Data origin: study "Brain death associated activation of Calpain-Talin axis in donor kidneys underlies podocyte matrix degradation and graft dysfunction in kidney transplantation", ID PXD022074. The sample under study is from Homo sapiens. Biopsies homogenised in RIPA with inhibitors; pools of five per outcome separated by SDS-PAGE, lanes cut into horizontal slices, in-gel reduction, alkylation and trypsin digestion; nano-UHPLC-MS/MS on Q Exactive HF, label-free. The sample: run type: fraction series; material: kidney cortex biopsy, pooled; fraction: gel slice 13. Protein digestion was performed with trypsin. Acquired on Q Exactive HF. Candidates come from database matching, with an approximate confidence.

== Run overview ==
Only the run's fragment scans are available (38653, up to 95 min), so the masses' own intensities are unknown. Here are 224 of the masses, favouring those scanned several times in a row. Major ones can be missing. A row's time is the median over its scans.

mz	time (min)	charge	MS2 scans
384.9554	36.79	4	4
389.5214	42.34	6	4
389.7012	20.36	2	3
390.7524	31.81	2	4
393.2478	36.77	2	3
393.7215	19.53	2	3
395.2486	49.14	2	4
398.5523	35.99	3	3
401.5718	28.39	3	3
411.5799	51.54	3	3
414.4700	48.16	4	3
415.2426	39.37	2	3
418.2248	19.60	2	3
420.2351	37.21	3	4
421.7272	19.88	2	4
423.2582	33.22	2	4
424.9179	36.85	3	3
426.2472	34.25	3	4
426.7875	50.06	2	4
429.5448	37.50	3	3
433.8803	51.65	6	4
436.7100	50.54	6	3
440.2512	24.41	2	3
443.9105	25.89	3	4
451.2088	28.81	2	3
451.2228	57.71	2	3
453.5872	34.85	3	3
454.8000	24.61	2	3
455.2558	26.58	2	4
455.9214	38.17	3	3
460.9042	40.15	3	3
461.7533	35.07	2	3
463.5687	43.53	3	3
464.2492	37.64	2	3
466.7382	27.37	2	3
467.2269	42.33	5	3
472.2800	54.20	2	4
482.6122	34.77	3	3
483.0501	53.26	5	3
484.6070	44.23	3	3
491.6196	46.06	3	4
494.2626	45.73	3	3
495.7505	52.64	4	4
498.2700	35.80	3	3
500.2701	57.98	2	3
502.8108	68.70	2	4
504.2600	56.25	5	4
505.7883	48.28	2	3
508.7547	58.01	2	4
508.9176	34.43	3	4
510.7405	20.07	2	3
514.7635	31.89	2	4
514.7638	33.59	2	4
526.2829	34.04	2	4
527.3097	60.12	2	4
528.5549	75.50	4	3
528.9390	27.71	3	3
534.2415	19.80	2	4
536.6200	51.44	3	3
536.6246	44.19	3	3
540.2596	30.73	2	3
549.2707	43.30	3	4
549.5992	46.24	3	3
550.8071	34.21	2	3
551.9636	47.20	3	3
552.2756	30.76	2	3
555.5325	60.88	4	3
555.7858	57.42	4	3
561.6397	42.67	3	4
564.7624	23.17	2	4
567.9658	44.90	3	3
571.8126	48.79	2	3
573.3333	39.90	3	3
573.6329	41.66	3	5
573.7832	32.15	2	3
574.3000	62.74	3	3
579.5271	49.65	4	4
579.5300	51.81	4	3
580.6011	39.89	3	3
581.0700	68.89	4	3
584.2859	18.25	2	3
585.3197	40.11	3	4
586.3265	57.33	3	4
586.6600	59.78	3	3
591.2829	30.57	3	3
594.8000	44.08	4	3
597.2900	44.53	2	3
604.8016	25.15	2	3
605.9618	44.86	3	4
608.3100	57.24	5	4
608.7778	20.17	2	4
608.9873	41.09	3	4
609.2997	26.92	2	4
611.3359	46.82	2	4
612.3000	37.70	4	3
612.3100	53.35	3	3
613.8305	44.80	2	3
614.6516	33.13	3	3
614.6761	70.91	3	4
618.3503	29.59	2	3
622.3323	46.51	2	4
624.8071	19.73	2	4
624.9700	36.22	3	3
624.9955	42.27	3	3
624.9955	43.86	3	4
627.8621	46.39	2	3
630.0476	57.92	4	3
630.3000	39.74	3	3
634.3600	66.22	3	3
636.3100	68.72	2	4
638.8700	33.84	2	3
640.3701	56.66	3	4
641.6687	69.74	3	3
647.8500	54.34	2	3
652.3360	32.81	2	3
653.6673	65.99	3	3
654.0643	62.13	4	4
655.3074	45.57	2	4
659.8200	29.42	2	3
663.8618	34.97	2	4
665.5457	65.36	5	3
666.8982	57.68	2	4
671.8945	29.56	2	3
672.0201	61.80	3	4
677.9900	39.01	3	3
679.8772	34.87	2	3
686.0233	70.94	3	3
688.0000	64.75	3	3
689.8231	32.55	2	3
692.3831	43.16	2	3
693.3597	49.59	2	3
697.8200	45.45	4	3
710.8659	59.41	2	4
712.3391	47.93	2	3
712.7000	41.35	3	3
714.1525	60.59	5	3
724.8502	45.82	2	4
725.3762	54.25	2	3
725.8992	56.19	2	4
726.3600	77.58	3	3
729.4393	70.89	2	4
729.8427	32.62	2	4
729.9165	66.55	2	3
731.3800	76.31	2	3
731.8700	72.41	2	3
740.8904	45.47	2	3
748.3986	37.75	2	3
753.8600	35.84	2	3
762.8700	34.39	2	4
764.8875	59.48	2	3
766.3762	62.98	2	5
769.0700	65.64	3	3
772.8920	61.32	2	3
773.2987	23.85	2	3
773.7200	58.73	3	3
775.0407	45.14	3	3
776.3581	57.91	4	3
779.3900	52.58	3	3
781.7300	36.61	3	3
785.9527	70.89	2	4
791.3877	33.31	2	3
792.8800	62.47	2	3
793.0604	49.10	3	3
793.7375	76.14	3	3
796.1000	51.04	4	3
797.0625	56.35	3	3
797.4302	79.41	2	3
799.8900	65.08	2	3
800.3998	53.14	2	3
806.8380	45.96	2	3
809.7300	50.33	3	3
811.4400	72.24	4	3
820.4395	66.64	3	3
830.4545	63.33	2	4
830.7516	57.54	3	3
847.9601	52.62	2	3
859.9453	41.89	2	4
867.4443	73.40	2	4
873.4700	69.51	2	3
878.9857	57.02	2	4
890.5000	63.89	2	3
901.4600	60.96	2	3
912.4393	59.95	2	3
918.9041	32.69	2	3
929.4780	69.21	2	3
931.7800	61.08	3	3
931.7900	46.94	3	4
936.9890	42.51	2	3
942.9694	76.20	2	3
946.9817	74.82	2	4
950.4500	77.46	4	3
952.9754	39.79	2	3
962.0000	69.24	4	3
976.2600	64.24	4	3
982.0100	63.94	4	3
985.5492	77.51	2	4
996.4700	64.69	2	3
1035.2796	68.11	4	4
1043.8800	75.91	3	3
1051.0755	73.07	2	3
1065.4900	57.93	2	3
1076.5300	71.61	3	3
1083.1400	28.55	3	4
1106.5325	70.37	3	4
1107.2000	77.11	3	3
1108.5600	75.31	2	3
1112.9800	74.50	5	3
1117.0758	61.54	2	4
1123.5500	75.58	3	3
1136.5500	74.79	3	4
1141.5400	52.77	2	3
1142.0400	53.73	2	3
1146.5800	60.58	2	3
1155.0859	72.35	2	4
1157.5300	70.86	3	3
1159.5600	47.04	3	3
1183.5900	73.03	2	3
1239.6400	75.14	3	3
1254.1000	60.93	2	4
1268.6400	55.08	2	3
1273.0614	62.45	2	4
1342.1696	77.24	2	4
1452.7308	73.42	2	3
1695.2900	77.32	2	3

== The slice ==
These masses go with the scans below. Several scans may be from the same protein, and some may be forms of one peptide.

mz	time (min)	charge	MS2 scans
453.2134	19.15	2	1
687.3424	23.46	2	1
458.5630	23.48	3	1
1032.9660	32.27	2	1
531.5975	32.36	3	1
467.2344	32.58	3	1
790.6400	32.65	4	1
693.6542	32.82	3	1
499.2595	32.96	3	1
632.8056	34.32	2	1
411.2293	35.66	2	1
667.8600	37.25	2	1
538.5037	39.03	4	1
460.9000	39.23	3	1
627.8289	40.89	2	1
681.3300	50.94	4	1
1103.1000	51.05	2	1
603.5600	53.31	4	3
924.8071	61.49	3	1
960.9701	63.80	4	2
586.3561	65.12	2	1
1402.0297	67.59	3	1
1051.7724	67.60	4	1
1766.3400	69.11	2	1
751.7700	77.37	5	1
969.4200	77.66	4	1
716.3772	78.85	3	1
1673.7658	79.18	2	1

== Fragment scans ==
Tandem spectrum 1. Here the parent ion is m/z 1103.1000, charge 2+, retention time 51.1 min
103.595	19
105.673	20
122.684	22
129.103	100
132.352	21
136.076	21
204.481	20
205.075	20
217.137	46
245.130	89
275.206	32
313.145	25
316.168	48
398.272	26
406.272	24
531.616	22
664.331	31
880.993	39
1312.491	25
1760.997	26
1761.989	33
Best hit: MLAQPLKDSDVEVYNIIKK selected as M+1 - likely; else MLAQ[+0.9840]PLKDSDVEVYNIIKK - unlikely
From: Serine hydroxymethyltransferase, cytosolic (SHMT1, P34896)
Interpreted peaks for the leading candidate:
- 129.103: y1-18
- 136.076: imm(Y)
- 217.137: a2
- 245.130: b2
- 275.206: y2
- 316.168: b3
- 664.331: b12^2
- 880.993: y15^2
- 1760.997: y15
- 1761.989: y15 M+1

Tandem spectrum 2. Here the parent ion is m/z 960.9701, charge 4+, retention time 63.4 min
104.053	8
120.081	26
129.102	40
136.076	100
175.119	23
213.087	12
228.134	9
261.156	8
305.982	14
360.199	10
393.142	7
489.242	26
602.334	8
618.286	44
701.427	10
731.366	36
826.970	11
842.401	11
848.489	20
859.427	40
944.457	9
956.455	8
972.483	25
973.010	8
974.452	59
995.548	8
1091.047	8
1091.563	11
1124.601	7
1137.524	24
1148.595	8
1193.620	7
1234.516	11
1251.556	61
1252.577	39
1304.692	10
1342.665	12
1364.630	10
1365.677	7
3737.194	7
Best hit: KISATSIFFESMPYKVNPDTGYINYDQLEENAR - confident
From: Serine hydroxymethyltransferase, cytosolic (SHMT1, P34896)
Interpreted peaks:
- 104.053: imm(M)
- 120.081: imm(F)
- 136.076: imm(Y)
- 175.119: y1
- 213.087: int(PD)
- 228.134: int(IN)
- 360.199: y3
- 393.142: int(NYD)
- 489.242: y4
- 602.334: int(PYKVN)
- 618.286: y5
- 701.427: b7
- 731.366: y6
- 842.401: y7-17
- 848.489: b8
- 859.427: y7
- 956.455: b25^3
- 972.483: b17^2
- 974.452: y8
- 995.548: b9
- 1124.601: b10
- 1137.524: y9
- 1193.620: b11-18
- 1234.516: y10-17
- 1251.556: y10
- 1342.665: b12
- 1364.630: y11

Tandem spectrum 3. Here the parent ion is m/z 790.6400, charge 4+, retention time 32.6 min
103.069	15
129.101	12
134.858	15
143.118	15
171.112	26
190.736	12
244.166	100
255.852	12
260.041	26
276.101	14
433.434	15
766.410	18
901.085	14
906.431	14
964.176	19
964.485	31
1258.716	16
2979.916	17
Best hit: GLQDVTVM[+15.9949]EPAPAWFEC[+57.0215]ETSIPSVRPPK selected as M+2 - possible; else GLQDVTVMEPAPAW[+15.9949]FEC[+57.0215]ETSIPSVRPPK selected as M+2 - unlikely
From: Obscurin (OBSCN, Q5VST9), if the peptide is right
Interpreted peaks for the leading candidate:
- 129.101: y1-18
- 143.118: a2
- 171.112: b2
- 244.166: y2

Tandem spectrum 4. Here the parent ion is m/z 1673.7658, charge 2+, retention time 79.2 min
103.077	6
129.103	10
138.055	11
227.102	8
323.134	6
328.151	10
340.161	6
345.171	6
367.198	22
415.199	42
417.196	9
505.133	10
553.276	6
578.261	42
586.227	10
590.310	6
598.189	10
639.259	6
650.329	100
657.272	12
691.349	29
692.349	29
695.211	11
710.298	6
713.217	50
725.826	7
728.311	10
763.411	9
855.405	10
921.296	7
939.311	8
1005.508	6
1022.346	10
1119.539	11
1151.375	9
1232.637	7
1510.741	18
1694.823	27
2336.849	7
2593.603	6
Best hit: [-17.0265]-QPNC[+57.0215]DDPETEEAALVAIDYINQNLPWGYK - probable
From: Alpha-2-HS-glycoprotein (AHSG, P02765)
Interpreted peaks:
- 129.103: y1-18
- 227.102: int(PE)
- 323.134: b3
- 328.151: int(PET)
- 367.198: y3
- 505.133: int(NC[+57.0215]DD)
- 553.276: y4
- 598.189: b5
- 650.329: y5
- 657.272: int(PETEEA)
- 695.211: b6-18
- 713.217: b6
- 763.411: y6
- 921.296: b8-18
- 939.311: b8
- 1005.508: y8
- 1022.346: b9-18
- 1119.539: y9
- 1151.375: b10-18
- 1232.637: y10
- 1510.741: y12
- 1694.823: y14

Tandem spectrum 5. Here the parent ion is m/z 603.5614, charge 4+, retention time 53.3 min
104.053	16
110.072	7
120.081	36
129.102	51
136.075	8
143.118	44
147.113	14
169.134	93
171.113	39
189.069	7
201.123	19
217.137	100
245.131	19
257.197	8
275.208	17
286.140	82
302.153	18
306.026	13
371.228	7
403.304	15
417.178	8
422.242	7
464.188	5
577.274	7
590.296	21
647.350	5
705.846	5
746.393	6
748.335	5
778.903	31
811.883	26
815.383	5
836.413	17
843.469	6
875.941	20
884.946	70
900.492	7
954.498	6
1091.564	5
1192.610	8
Best hit: IMGLDLPDGGHLTHGFMTDKKK - confident
From: Serine hydroxymethyltransferase, cytosolic (SHMT1, P34896)
Interpreted peaks:
- 104.053: imm(M)
- 110.072: imm(H)
- 120.081: imm(F)
- 129.102: y1-18
- 143.118: int(GL-28)
- 147.113: y1
- 171.113: int(GL)
- 189.069: int(MG)
- 217.137: a2
- 245.131: b2
- 257.197: y2-18
- 275.208: y2
- 286.140: int(GLD)
- 302.153: b3
- 403.304: y3
- 417.178: int(MGLD)
- 464.188: int(PDGGH)
- 577.274: int(PDGGHL)
- 590.296: y16^3
- 778.903: y14^2
- 836.413: y15^2
- 875.941: y16-18^2
- 884.946: y16^2
- 954.498: y8
- 1091.564: y9
- 1192.610: y10

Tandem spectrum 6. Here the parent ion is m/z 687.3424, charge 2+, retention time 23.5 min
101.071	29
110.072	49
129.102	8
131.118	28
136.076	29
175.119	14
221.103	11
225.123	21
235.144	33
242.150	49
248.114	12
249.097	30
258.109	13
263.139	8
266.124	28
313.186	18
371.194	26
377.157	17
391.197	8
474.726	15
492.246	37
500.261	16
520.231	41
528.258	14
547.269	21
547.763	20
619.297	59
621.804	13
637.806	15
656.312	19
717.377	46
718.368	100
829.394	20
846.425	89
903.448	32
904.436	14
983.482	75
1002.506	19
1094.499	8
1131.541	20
Best hit: VYQHQVVANC[+57.0215]R - confident
From: Serine hydroxymethyltransferase, cytosolic (SHMT1, P34896)
Interpreted peaks:
- 101.071: imm(Q)
- 110.072: imm(H)
- 136.076: imm(Y)
- 175.119: y1
- 235.144: a2
- 263.139: b2
- 266.124: int(QH)
- 391.197: b3
- 492.246: y8^2
- 500.261: a4
- 520.231: y4
- 528.258: b4
- 547.763: y9-17^2
- 619.297: y5
- 637.806: y10^2
- 656.312: b5
- 718.368: y6
- 829.394: y7-17
- 846.425: y7
- 983.482: y8

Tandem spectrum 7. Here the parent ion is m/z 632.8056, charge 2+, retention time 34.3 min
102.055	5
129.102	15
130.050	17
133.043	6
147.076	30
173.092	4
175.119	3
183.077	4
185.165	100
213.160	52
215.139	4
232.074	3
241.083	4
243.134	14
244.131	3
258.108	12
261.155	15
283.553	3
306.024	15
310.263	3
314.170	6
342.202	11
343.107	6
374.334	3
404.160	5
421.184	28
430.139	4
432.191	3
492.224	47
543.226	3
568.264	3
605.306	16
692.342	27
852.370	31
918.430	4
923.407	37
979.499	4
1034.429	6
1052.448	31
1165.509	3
Best hit: VLEAC[+57.0215]SIAC[+57.0215]NK - confident
From: Serine hydroxymethyltransferase, cytosolic (SHMT1, P34896)
Interpreted peaks:
- 102.055: imm(E)
- 129.102: y1-18
- 133.043: imm(C(cam))
- 185.165: a2
- 213.160: b2
- 215.139: int(LE-28)
- 232.074: int(AC[+57.0215])
- 243.134: int(LE)
- 244.131: y2-17
- 261.155: y2
- 314.170: int(LEA)
- 342.202: b3
- 404.160: y3-17
- 421.184: y3
- 432.191: int(AC[+57.0215]SI)
- 492.224: y4
- 605.306: y5
- 692.342: y6
- 852.370: y7
- 923.407: y8
- 1034.429: y9-18
- 1052.448: y9

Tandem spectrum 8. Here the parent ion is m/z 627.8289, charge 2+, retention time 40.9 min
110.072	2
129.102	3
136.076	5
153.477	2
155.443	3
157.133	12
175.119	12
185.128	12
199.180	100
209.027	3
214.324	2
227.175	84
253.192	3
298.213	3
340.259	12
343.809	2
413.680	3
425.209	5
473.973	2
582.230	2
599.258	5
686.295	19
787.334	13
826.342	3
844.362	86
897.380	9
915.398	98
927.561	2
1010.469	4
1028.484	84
Best hit: LIIAGTSC[+71.0371]YSR - probable
From: Serine hydroxymethyltransferase, cytosolic (SHMT1, P34896)
Interpreted peaks:
- 136.076: imm(Y)
- 157.133: int(IA-28)
- 175.119: y1
- 185.128: int(IA)
- 199.180: a2
- 227.175: b2
- 298.213: int(IIA)
- 340.259: b3
- 413.680: y7-18^2
- 425.209: y3
- 582.230: y4-17
- 599.258: y4
- 686.295: y5
- 787.334: y6
- 826.342: y7-18
- 844.362: y7
- 897.380: y8-18
- 915.398: y8
- 1010.469: y9-18
- 1028.484: y9

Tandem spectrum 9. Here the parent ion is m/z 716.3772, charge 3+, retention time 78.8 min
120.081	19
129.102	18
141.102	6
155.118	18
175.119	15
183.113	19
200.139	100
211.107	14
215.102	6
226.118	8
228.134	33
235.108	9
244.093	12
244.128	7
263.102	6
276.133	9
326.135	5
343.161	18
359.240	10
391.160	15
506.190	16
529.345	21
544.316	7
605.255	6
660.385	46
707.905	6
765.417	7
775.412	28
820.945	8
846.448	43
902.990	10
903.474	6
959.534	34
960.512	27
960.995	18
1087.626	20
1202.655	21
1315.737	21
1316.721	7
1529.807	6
Best hit: NLDFQDVLDKLADMGIAIR - confident
From: RNA-splicing ligase RtcB homolog (RTCB, Q9Y3I0)
Interpreted peaks:
- 120.081: imm(F)
- 175.119: y1
- 200.139: a2
- 211.107: b2-17
- 215.102: int(DV)
- 228.134: b2
- 235.108: int(DF-28)
- 244.093: int(QD)
- 244.128: int(DK)
- 263.102: int(DF)
- 276.133: int(FQ)
- 326.135: b3-17
- 343.161: b3
- 359.240: y3
- 391.160: int(DFQ)
- 506.190: int(DFQD)
- 529.345: y5
- 544.316: y10^2
- 660.385: y6
- 707.905: y13^2
- 765.417: y14^2
- 775.412: y7
- 846.448: y8
- 902.990: y16^2
- 959.534: y9
- 1087.626: y10
- 1202.655: y11
- 1315.737: y12

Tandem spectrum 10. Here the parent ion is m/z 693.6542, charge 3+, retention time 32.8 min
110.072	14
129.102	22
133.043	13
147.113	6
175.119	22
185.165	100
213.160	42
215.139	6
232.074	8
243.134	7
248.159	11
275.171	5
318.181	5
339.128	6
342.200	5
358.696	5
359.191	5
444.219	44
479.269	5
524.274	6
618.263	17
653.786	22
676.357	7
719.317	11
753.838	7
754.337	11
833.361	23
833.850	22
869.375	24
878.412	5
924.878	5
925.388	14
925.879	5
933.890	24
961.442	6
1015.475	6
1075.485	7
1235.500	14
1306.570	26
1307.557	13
Compared with scan 7, the neutral mass is about 814.34 Da heavier. Shared peaks include that scan's b2 and b3. Moved by the same mass: that scan's y2 to 1075.485 (y9 here), y4 to 1306.570 (y11 here).
Best hit: VLEAC[+57.0215]SIAC[+57.0215]NKNTC[+71.0371]PGDR - likely
From: Serine hydroxymethyltransferase, cytosolic (SHMT1, P34896), if the peptide is right
Interpreted peaks:
- 133.043: imm(C(cam))
- 175.119: y1
- 185.165: a2
- 213.160: b2
- 215.139: int(LE-28)
- 232.074: int(AC[+57.0215])
- 243.134: int(LE)
- 342.200: b3
- 444.219: y4
- 618.263: y5
- 653.786: y11^2
- 719.317: y6
- 753.838: y13^2
- 754.337: y13^2 M+1
- 833.361: y7
- 833.850: y14^2
- 869.375: y15^2
- 924.878: y16-18^2
- 925.388: y16-17^2
- 933.890: y16^2
- 961.442: y8
- 1075.485: y9
- 1306.570: y11

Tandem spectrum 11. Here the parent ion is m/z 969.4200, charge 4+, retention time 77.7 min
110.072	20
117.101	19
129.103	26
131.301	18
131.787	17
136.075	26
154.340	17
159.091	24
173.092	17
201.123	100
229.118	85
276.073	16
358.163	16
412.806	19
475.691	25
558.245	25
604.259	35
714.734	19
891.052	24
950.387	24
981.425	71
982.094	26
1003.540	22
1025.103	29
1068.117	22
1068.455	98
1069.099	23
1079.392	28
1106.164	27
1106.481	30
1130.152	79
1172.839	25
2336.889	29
Best hit: DLEEALEMGVDWSLREGYAWAEDKEHC[+57.0215]EEYGR selected as M+2 - probable
From: RNA-splicing ligase RtcB homolog (RTCB, Q9Y3I0)
Interpreted peaks:
- 110.072: imm(H)
- 136.075: imm(Y)
- 159.091: imm(W)
- 201.123: a2
- 229.118: b2
- 358.163: b3
- 475.691: y7^2
- 558.245: b5
- 604.259: y9^2
- 891.052: y21^3
- 950.387: y7
- 981.425: y24^3
- 1025.103: y25^3
- 1068.117: y26^3
- 1068.455: y26^3 M+1

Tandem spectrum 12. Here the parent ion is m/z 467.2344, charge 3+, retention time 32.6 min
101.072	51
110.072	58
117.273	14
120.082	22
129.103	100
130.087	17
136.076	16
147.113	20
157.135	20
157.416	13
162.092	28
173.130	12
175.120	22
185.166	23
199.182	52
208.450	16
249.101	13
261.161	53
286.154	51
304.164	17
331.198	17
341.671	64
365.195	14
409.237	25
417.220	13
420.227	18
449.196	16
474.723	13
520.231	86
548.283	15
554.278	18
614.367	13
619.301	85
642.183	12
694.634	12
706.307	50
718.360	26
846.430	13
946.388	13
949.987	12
Relative to scan 6, this peptide measures about 26.01 Da heavier. Shared peaks include that scan's y1, y4, y5 and y7. Shifted by that mass: scan 6's b4 to 554.278.
Best hit: [+26.0157]-VYQHQVVANC[+57.0215]R - probable
From: Serine hydroxymethyltransferase, cytosolic (SHMT1, P34896)
Interpreted peaks:
- 101.072: imm(Q)
- 110.072: imm(H)
- 136.076: imm(Y)
- 175.120: y1
- 261.161: a2
- 341.671: b5^2
- 365.195: int(HQV)
- 417.220: b3
- 449.196: y3
- 520.231: y4
- 554.278: b4
- 619.301: y5
- 846.430: y7

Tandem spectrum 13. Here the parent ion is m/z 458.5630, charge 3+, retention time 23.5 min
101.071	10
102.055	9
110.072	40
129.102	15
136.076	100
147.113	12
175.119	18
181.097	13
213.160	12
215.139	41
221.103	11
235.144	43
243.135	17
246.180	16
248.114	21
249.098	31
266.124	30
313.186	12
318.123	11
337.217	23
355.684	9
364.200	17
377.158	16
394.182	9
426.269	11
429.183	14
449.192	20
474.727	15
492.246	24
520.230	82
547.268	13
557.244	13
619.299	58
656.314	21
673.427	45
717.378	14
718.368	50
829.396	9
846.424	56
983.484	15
Same neutral mass as scan 6, in a different charge state and at about the same time. Recurring here: scan 6's b5, y1, y4, y5, y6, y7, y8 and y8^2.
Best hit: VYQHQVVANC[+57.0215]R - confident
From: Serine hydroxymethyltransferase, cytosolic (SHMT1, P34896)
Interpreted peaks:
- 101.071: imm(Q)
- 110.072: imm(H)
- 136.076: imm(Y)
- 175.119: y1
- 235.144: a2
- 266.124: int(QH)
- 318.123: y2-17
- 394.182: int(QHQ)
- 449.192: y3
- 492.246: y8^2
- 520.230: y4
- 557.244: int(YQHQ)
- 619.299: y5
- 656.314: b5
- 718.368: y6
- 829.396: y7-17
- 846.424: y7
- 983.484: y8

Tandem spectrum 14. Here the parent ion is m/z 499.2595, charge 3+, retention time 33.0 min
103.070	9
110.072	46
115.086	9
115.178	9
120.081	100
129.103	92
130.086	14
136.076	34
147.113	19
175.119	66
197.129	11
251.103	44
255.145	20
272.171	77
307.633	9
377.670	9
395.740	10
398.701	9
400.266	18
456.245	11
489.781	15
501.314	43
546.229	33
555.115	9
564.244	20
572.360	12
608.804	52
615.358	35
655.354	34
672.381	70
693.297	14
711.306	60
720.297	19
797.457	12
Best hit: EYRDFLGNTKPR - confident
From: Proton-coupled zinc antiporter SLC30A9, mitochondrial (SLC30A9, Q6PML9)
Interpreted peaks:
- 120.081: imm(F)
- 136.076: imm(Y)
- 175.119: y1
- 255.145: y2-17
- 272.171: y2
- 400.266: y3
- 456.245: y11^3
- 501.314: y4
- 546.229: b4-18
- 564.244: b4
- 615.358: y5
- 655.354: y6-17
- 672.381: y6
- 693.297: b5-18
- 711.306: b5

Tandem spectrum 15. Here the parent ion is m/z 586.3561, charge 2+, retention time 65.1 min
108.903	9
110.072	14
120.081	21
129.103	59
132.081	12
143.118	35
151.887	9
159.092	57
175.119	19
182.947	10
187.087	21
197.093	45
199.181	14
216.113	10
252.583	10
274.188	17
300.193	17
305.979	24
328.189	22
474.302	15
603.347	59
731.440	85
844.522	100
Best hit: [+42.0106]-TAIIKEIVSR - confident
From: Phosphatidylinositol 3,4,5-trisphosphate 3-phosphatase and dual-specificity protein phosphatase PTEN (PTEN, P60484)
Interpreted peaks:
- 175.119: y1
- 197.093: b2-18
- 300.193: a3
- 328.189: b3
- 474.302: y4
- 603.347: y5
- 731.440: y6
- 844.522: y7

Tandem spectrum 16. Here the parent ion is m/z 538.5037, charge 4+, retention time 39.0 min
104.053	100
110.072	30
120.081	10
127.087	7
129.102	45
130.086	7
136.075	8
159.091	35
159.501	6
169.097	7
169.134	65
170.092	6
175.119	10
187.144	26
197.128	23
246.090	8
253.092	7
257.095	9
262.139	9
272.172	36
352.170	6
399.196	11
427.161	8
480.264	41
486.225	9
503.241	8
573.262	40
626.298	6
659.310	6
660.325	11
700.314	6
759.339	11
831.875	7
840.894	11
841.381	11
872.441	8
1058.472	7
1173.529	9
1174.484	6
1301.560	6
Best hit: [+42.0106]-TMPVNGAHKDADLWSSHDK - confident
From: Serine hydroxymethyltransferase, cytosolic (SHMT1, P34896)
Interpreted peaks:
- 104.053: imm(M)
- 110.072: imm(H)
- 129.102: y1-18
- 130.086: y1-17
- 159.091: imm(W)
- 169.134: int(PV-28)
- 197.128: int(PV)
- 253.092: int(HD)
- 257.095: b2-18
- 262.139: y2
- 399.196: y3
- 486.225: y4
- 573.262: y5
- 626.298: y17^3
- 759.339: y6
- 831.875: y15-18^2
- 840.894: y15^2
- 872.441: y7
- 1058.472: y9
- 1173.529: y10

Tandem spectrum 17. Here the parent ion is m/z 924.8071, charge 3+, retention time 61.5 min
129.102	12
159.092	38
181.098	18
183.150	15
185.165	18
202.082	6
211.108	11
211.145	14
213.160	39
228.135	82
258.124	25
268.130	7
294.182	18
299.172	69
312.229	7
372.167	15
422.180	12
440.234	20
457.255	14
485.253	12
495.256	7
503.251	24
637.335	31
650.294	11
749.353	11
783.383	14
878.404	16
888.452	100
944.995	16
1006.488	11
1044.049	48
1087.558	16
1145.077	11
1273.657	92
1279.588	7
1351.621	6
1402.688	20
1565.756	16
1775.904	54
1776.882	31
Best hit: INAWNSPTLPIYEPGLKEVVESC[+57.0215]R - confident
From: UDP-glucose 6-dehydrogenase (UGDH, O60701)
Interpreted peaks:
- 159.092: imm(W)
- 183.150: int(LP-28)
- 202.082: int(NS)
- 211.108: b2-17
- 211.145: int(LP)
- 228.135: b2
- 258.124: int(AW)
- 299.172: b3
- 372.167: int(NAW)
- 422.180: y3
- 457.255: a4
- 485.253: b4
- 503.251: int(PIYE)
- 637.335: y11^2
- 650.294: y5
- 749.353: y6
- 783.383: b7
- 878.404: y7
- 888.452: y15^2
- 944.995: y16^2
- 1006.488: y8
- 1044.049: y18^2
- 1087.558: y19^2
- 1273.657: y11
- 1402.688: y12
- 1565.756: y13
- 1775.904: y15

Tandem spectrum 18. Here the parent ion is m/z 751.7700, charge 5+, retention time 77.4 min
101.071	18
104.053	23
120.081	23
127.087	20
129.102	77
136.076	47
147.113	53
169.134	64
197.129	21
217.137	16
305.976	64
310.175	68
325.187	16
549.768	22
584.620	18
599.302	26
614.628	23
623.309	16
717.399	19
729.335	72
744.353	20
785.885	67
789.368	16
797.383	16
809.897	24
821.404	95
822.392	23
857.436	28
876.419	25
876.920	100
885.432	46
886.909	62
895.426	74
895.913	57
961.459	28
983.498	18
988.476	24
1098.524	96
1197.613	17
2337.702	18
Best hit: LGSNDKEIMKELMENGPVQALMEVHEDFFLYK - confident
From: Tubulointerstitial nephritis antigen-like (TINAGL1, Q9GZM7)
Interpreted peaks:
- 101.071: imm(Q)
- 104.053: imm(M)
- 120.081: imm(F)
- 129.102: y1-18
- 136.076: imm(Y)
- 147.113: y1
- 169.134: int(PV-28)
- 197.129: int(PV)
- 310.175: y2
- 325.187: int(PVQ)
- 549.768: y8^2
- 599.302: y9^2
- 623.309: b11^2
- 717.399: y5
- 729.335: y11^2
- 744.353: b7
- 785.885: y12^2
- 809.897: b14^2
- 821.404: y13^2
- 857.436: b8
- 876.419: y14-18^2
- 876.920: y14-17^2
- 885.432: y14^2
- 886.909: b16-17^2
- 895.426: b16^2
- 961.459: y7
- 983.498: y16^2
- 988.476: b9
- 1098.524: y8

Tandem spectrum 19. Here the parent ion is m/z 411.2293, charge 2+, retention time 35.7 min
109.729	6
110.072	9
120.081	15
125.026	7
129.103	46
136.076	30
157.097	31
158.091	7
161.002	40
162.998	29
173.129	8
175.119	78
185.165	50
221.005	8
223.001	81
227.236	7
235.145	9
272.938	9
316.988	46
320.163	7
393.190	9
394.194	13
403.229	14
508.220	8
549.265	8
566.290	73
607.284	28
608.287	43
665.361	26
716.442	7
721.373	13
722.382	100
Best hit: VGVYLDR - confident
From: E3 ubiquitin-protein ligase TRIM4 (TRIM4, Q9C037)
Interpreted peaks:
- 129.103: a2
- 136.076: imm(Y)
- 157.097: b2
- 158.091: y1-17
- 175.119: y1
- 320.163: int(GVY)
- 403.229: y3
- 549.265: y4-17
- 566.290: y4
- 665.361: y5
- 722.382: y6

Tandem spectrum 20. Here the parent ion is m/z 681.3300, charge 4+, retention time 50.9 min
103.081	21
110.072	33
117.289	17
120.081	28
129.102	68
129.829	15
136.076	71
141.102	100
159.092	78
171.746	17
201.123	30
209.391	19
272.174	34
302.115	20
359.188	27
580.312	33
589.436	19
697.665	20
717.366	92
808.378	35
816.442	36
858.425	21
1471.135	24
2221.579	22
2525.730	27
Best hit: LSSIDLNDQVEGDDRAFEVWQER selected as M+1 - possible
From: Obscurin (OBSCN, Q5VST9), if the peptide is right
Interpreted peaks:
- 120.081: imm(F)
- 159.092: imm(W)
- 201.123: b2
- 359.188: y5^2
- 717.366: y5
- 858.425: b8

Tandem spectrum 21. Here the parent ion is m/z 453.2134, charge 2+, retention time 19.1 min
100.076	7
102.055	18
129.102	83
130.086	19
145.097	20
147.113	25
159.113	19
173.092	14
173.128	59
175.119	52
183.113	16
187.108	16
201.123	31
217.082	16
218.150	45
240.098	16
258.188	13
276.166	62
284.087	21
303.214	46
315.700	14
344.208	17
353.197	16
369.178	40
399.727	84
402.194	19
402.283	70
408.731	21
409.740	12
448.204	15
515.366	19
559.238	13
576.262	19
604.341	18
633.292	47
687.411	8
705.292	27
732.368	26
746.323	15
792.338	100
Best hit: LSEGDGAEK - confident
From: Glucagon-like peptide 2 receptor (GLP2R, O95838)
Interpreted peaks:
- 102.055: imm(E)
- 129.102: y1-18
- 130.086: y1-17
- 147.113: y1
- 173.128: a2
- 183.113: b2-18
- 201.123: b2
- 369.178: b4-18
- 559.238: b6
- 576.262: y6
- 705.292: y7
- 792.338: y8

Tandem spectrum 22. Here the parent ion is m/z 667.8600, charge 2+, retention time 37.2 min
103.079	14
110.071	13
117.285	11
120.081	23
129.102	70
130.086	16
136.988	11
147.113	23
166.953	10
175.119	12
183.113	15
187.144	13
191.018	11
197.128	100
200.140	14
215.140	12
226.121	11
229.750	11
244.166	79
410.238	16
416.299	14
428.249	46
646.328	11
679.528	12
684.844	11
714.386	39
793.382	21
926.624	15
Best hit: none found

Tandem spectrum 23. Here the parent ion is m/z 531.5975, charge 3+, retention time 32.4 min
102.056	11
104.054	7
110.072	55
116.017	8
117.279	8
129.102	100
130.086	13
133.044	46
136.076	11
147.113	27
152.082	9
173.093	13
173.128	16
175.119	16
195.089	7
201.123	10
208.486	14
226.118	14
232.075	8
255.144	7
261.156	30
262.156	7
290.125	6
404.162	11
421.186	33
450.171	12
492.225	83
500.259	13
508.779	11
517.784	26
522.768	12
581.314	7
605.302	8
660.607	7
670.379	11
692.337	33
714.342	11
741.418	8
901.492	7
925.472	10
Against scan 7, the neutral mass is about 328.17 Da heavier. Shared peaks include that scan's y2, y3, y4, y5 and y6. Shifted by that mass: scan 7's b3 to 670.379 (b6 here).
Best hit: AEKVLEAC[+57.0215]SIAC[+57.0215]NK - confident
From: Serine hydroxymethyltransferase, cytosolic (SHMT1, P34896)
Interpreted peaks:
- 102.056: imm(E)
- 129.102: y1-18
- 130.086: y1-17
- 133.044: imm(C(cam))
- 147.113: y1
- 173.093: a2
- 261.156: y2
- 404.162: y3-17
- 421.186: y3
- 492.225: y4
- 605.302: y5
- 670.379: b6
- 692.337: y6
- 741.418: b7

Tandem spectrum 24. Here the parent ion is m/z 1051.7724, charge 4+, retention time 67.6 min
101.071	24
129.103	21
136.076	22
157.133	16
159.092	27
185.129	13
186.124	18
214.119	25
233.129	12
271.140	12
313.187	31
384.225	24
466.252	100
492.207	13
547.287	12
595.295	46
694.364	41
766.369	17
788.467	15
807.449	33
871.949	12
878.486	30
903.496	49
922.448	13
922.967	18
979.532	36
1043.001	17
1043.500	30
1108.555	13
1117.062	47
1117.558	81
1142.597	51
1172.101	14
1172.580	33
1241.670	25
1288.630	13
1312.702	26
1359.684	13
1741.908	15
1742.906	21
Best hit: ALQAYKLDPQC[+57.0215]WGVNVQPYSGSPANFAVYTALVEPHGR - confident
From: Serine hydroxymethyltransferase, cytosolic (SHMT1, P34896)
Interpreted peaks:
- 101.071: imm(Q)
- 136.076: imm(Y)
- 157.133: a2
- 159.092: imm(W)
- 185.129: b2
- 186.124: int(VN-28)
- 214.119: int(VN)
- 271.140: int(GVN)
- 313.187: b3
- 384.225: b4
- 466.252: y4
- 492.207: int(PYSGS)
- 547.287: b5
- 595.295: y5
- 694.364: y6
- 766.369: b13^2
- 788.467: b7
- 807.449: y7
- 878.486: y8
- 903.496: b8
- 979.532: y9
- 1108.555: y21-17^2
- 1117.062: y21^2
- 1117.558: y21^2 M+1
- 1142.597: y10
- 1172.580: y22-17^2
- 1241.670: y11
- 1288.630: b11
- 1312.702: y12
- 1741.908: y16
- 1742.906: y16 M+1

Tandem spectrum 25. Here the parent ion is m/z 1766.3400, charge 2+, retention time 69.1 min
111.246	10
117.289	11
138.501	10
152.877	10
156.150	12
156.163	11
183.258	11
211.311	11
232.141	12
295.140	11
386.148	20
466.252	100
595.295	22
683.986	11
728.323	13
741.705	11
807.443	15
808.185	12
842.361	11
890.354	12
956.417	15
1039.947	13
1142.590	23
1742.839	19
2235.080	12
Best hit: LDPQC[+57.0215]WGVNVQPYSGSPANFAVYTALVEPHGR selected as M+2 - unlikely; else LDPQC[+57.0215]WGVN[+0.9840]VQPYSGSPANFAVYTALVEPHGR selected as M+1 - unlikely; else LDPQC[+57.0215]WGVNVQPYSGSPAN[+0.9840]FAVYTALVEPHGR selected as M+1 - unlikely; else LDPQC[+57.0215]WGVNVQ[+0.9840]PYSGSPANFAVYTALVEPHGR selected as M+1 - unlikely
From: Serine hydroxymethyltransferase, cytosolic (SHMT1, P34896), if the peptide is right
Interpreted peaks for the leading candidate:
- 232.141: y2
- 386.148: int(PQC[+57.0215])
- 466.252: y4
- 595.295: y5
- 807.443: y7
- 956.417: b8
- 1142.590: y10

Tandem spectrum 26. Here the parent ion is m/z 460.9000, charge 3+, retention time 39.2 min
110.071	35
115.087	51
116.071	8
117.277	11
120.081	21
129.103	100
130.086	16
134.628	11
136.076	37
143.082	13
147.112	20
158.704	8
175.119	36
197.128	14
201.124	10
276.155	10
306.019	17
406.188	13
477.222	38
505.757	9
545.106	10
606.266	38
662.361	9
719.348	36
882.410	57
Best hit: AADLKYIEAC[+57.0215]AR - probable
From: UDP-glucose 6-dehydrogenase (UGDH, O60701)
Interpreted peaks:
- 115.087: a2
- 136.076: imm(Y)
- 143.082: b2
- 175.119: y1
- 406.188: y3
- 477.222: y4
- 505.757: y8^2
- 606.266: y5
- 662.361: b6
- 719.348: y6
- 882.410: y7

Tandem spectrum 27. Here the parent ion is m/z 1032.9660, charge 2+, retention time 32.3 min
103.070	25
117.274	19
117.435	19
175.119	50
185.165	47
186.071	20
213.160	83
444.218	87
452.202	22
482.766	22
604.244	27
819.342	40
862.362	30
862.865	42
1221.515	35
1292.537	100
Against scan 7, this peptide measures about 800.32 Da heavier. Shared peaks include scan 7's b2. Shifted by that mass: scan 7's y3 to 1221.515 (y10 here), y4 to 1292.537 (y11 here).
Best hit: VLEAC[+57.0215]SIAC[+57.0215]NKNTC[+57.0215]PGDR - probable
From: Serine hydroxymethyltransferase, cytosolic (SHMT1, P34896)
Interpreted peaks:
- 175.119: y1
- 185.165: a2
- 213.160: b2
- 444.218: y4
- 604.244: y5
- 819.342: y7
- 862.362: y15^2
- 862.865: y15^2 M+1
- 1221.515: y10
- 1292.537: y11

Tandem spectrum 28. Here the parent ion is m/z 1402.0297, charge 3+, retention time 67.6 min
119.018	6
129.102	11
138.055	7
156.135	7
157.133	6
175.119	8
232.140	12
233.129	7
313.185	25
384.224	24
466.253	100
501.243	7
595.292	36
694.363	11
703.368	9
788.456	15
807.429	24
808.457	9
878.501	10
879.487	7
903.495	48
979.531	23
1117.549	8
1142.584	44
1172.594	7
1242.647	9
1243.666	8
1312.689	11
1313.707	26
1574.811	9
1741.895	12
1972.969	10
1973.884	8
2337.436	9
Same neutral mass as scan 24, in a different charge state and at about the same time. Recurring here: scan 24's y4, y5, y6, y8, y9, y10, y12 and y16.
Best hit: ALQAYKLDPQC[+57.0215]WGVNVQPYSGSPANFAVYTALVEPHGR - probable
From: Serine hydroxymethyltransferase, cytosolic (SHMT1, P34896)
Interpreted peaks:
- 157.133: a2
- 175.119: y1
- 232.140: y2
- 313.185: b3
- 384.224: b4
- 466.253: y4
- 501.243: int(PANFA)
- 595.292: y5
- 694.363: y6
- 788.456: b7
- 878.501: y8
- 903.495: b8
- 979.531: y9
- 1142.584: y10
- 1172.594: y22-17^2
- 1312.689: y12
- 1741.895: y16
- 1972.969: y19

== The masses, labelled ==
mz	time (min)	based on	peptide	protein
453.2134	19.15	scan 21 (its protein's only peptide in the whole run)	LSEGDGAEK	GLP2R (rests on one peptide)
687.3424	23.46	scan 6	VYQHQVVANC[+57.0215]R	SHMT1
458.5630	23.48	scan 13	VYQHQVVANC[+57.0215]R	SHMT1
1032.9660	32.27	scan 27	VLEAC[+57.0215]SIAC[+57.0215]NKNTC[+57.0215]PGDR	SHMT1
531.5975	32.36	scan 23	AEKVLEAC[+57.0215]SIAC[+57.0215]NK	SHMT1
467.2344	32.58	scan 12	[+26.0157]-VYQHQVVANC[+57.0215]R	SHMT1
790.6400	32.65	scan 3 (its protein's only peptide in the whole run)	GLQDVTVM[+15.9949]EPAPAWFEC[+57.0215]ETSIPSVRPPK selected as M+2 (only a guess)	OBSCN, if the peptide is right (rests on one peptide)
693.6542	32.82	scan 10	VLEAC[+57.0215]SIAC[+57.0215]NKNTC[+71.0371]PGDR (uncertain)	SHMT1, if the peptide is right
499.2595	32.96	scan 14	EYRDFLGNTKPR	SLC30A9
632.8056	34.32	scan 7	VLEAC[+57.0215]SIAC[+57.0215]NK	SHMT1
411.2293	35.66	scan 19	VGVYLDR	TRIM4
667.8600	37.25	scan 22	no label	-
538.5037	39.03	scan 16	[+42.0106]-TMPVNGAHKDADLWSSHDK	SHMT1
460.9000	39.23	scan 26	AADLKYIEAC[+57.0215]AR	UGDH
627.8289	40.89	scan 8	LIIAGTSC[+71.0371]YSR	SHMT1
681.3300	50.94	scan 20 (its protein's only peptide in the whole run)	LSSIDLNDQVEGDDRAFEVWQER selected as M+1 (only a guess)	OBSCN, if the peptide is right (rests on one peptide)
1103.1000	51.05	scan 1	MLAQPLKDSDVEVYNIIKK selected as M+1 (uncertain)	SHMT1
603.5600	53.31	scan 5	IMGLDLPDGGHLTHGFMTDKKK	SHMT1
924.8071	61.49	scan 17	INAWNSPTLPIYEPGLKEVVESC[+57.0215]R	UGDH
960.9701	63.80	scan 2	KISATSIFFESMPYKVNPDTGYINYDQLEENAR	SHMT1
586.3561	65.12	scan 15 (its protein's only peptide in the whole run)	[+42.0106]-TAIIKEIVSR	PTEN (rests on one peptide)
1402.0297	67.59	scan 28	ALQAYKLDPQC[+57.0215]WGVNVQPYSGSPANFAVYTALVEPHGR	SHMT1
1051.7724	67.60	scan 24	ALQAYKLDPQC[+57.0215]WGVNVQPYSGSPANFAVYTALVEPHGR	SHMT1
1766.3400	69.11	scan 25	LDPQC[+57.0215]WGVNVQPYSGSPANFAVYTALVEPHGR selected as M+2 (only a guess)	SHMT1, if the peptide is right
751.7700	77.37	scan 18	LGSNDKEIMKELMENGPVQALMEVHEDFFLYK	TINAGL1
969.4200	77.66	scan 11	DLEEALEMGVDWSLREGYAWAEDKEHC[+57.0215]EEYGR selected as M+2	RTCB
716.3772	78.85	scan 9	NLDFQDVLDKLADMGIAIR	RTCB
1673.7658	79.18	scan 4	[-17.0265]-QPNC[+57.0215]DDPETEEAALVAIDYINQNLPWGYK	AHSG

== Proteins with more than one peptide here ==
- Scans 1, 2, 5, 6, 7, 8, 12, 13, 16, 23, 24, 27 and 28: 10 peptides of Serine hydroxymethyltransferase, cytosolic (SHMT1, P34896). These scans cover residues 2-39, 100-191, 197-207, 326-336 and 373-393 of its 483 residues. Scans 10 and 25 may belong here too.
- Scans 9 and 11: 2 peptides of RNA-splicing ligase RtcB homolog (RTCB, Q9Y3I0). These scans cover residues 167-198 and 442-460 of its 505 residues.
- Scans 17 and 26: 2 peptides of UDP-glucose 6-dehydrogenase (UGDH, O60701). These scans cover residues 42-65 and 103-114 of its 494 residues.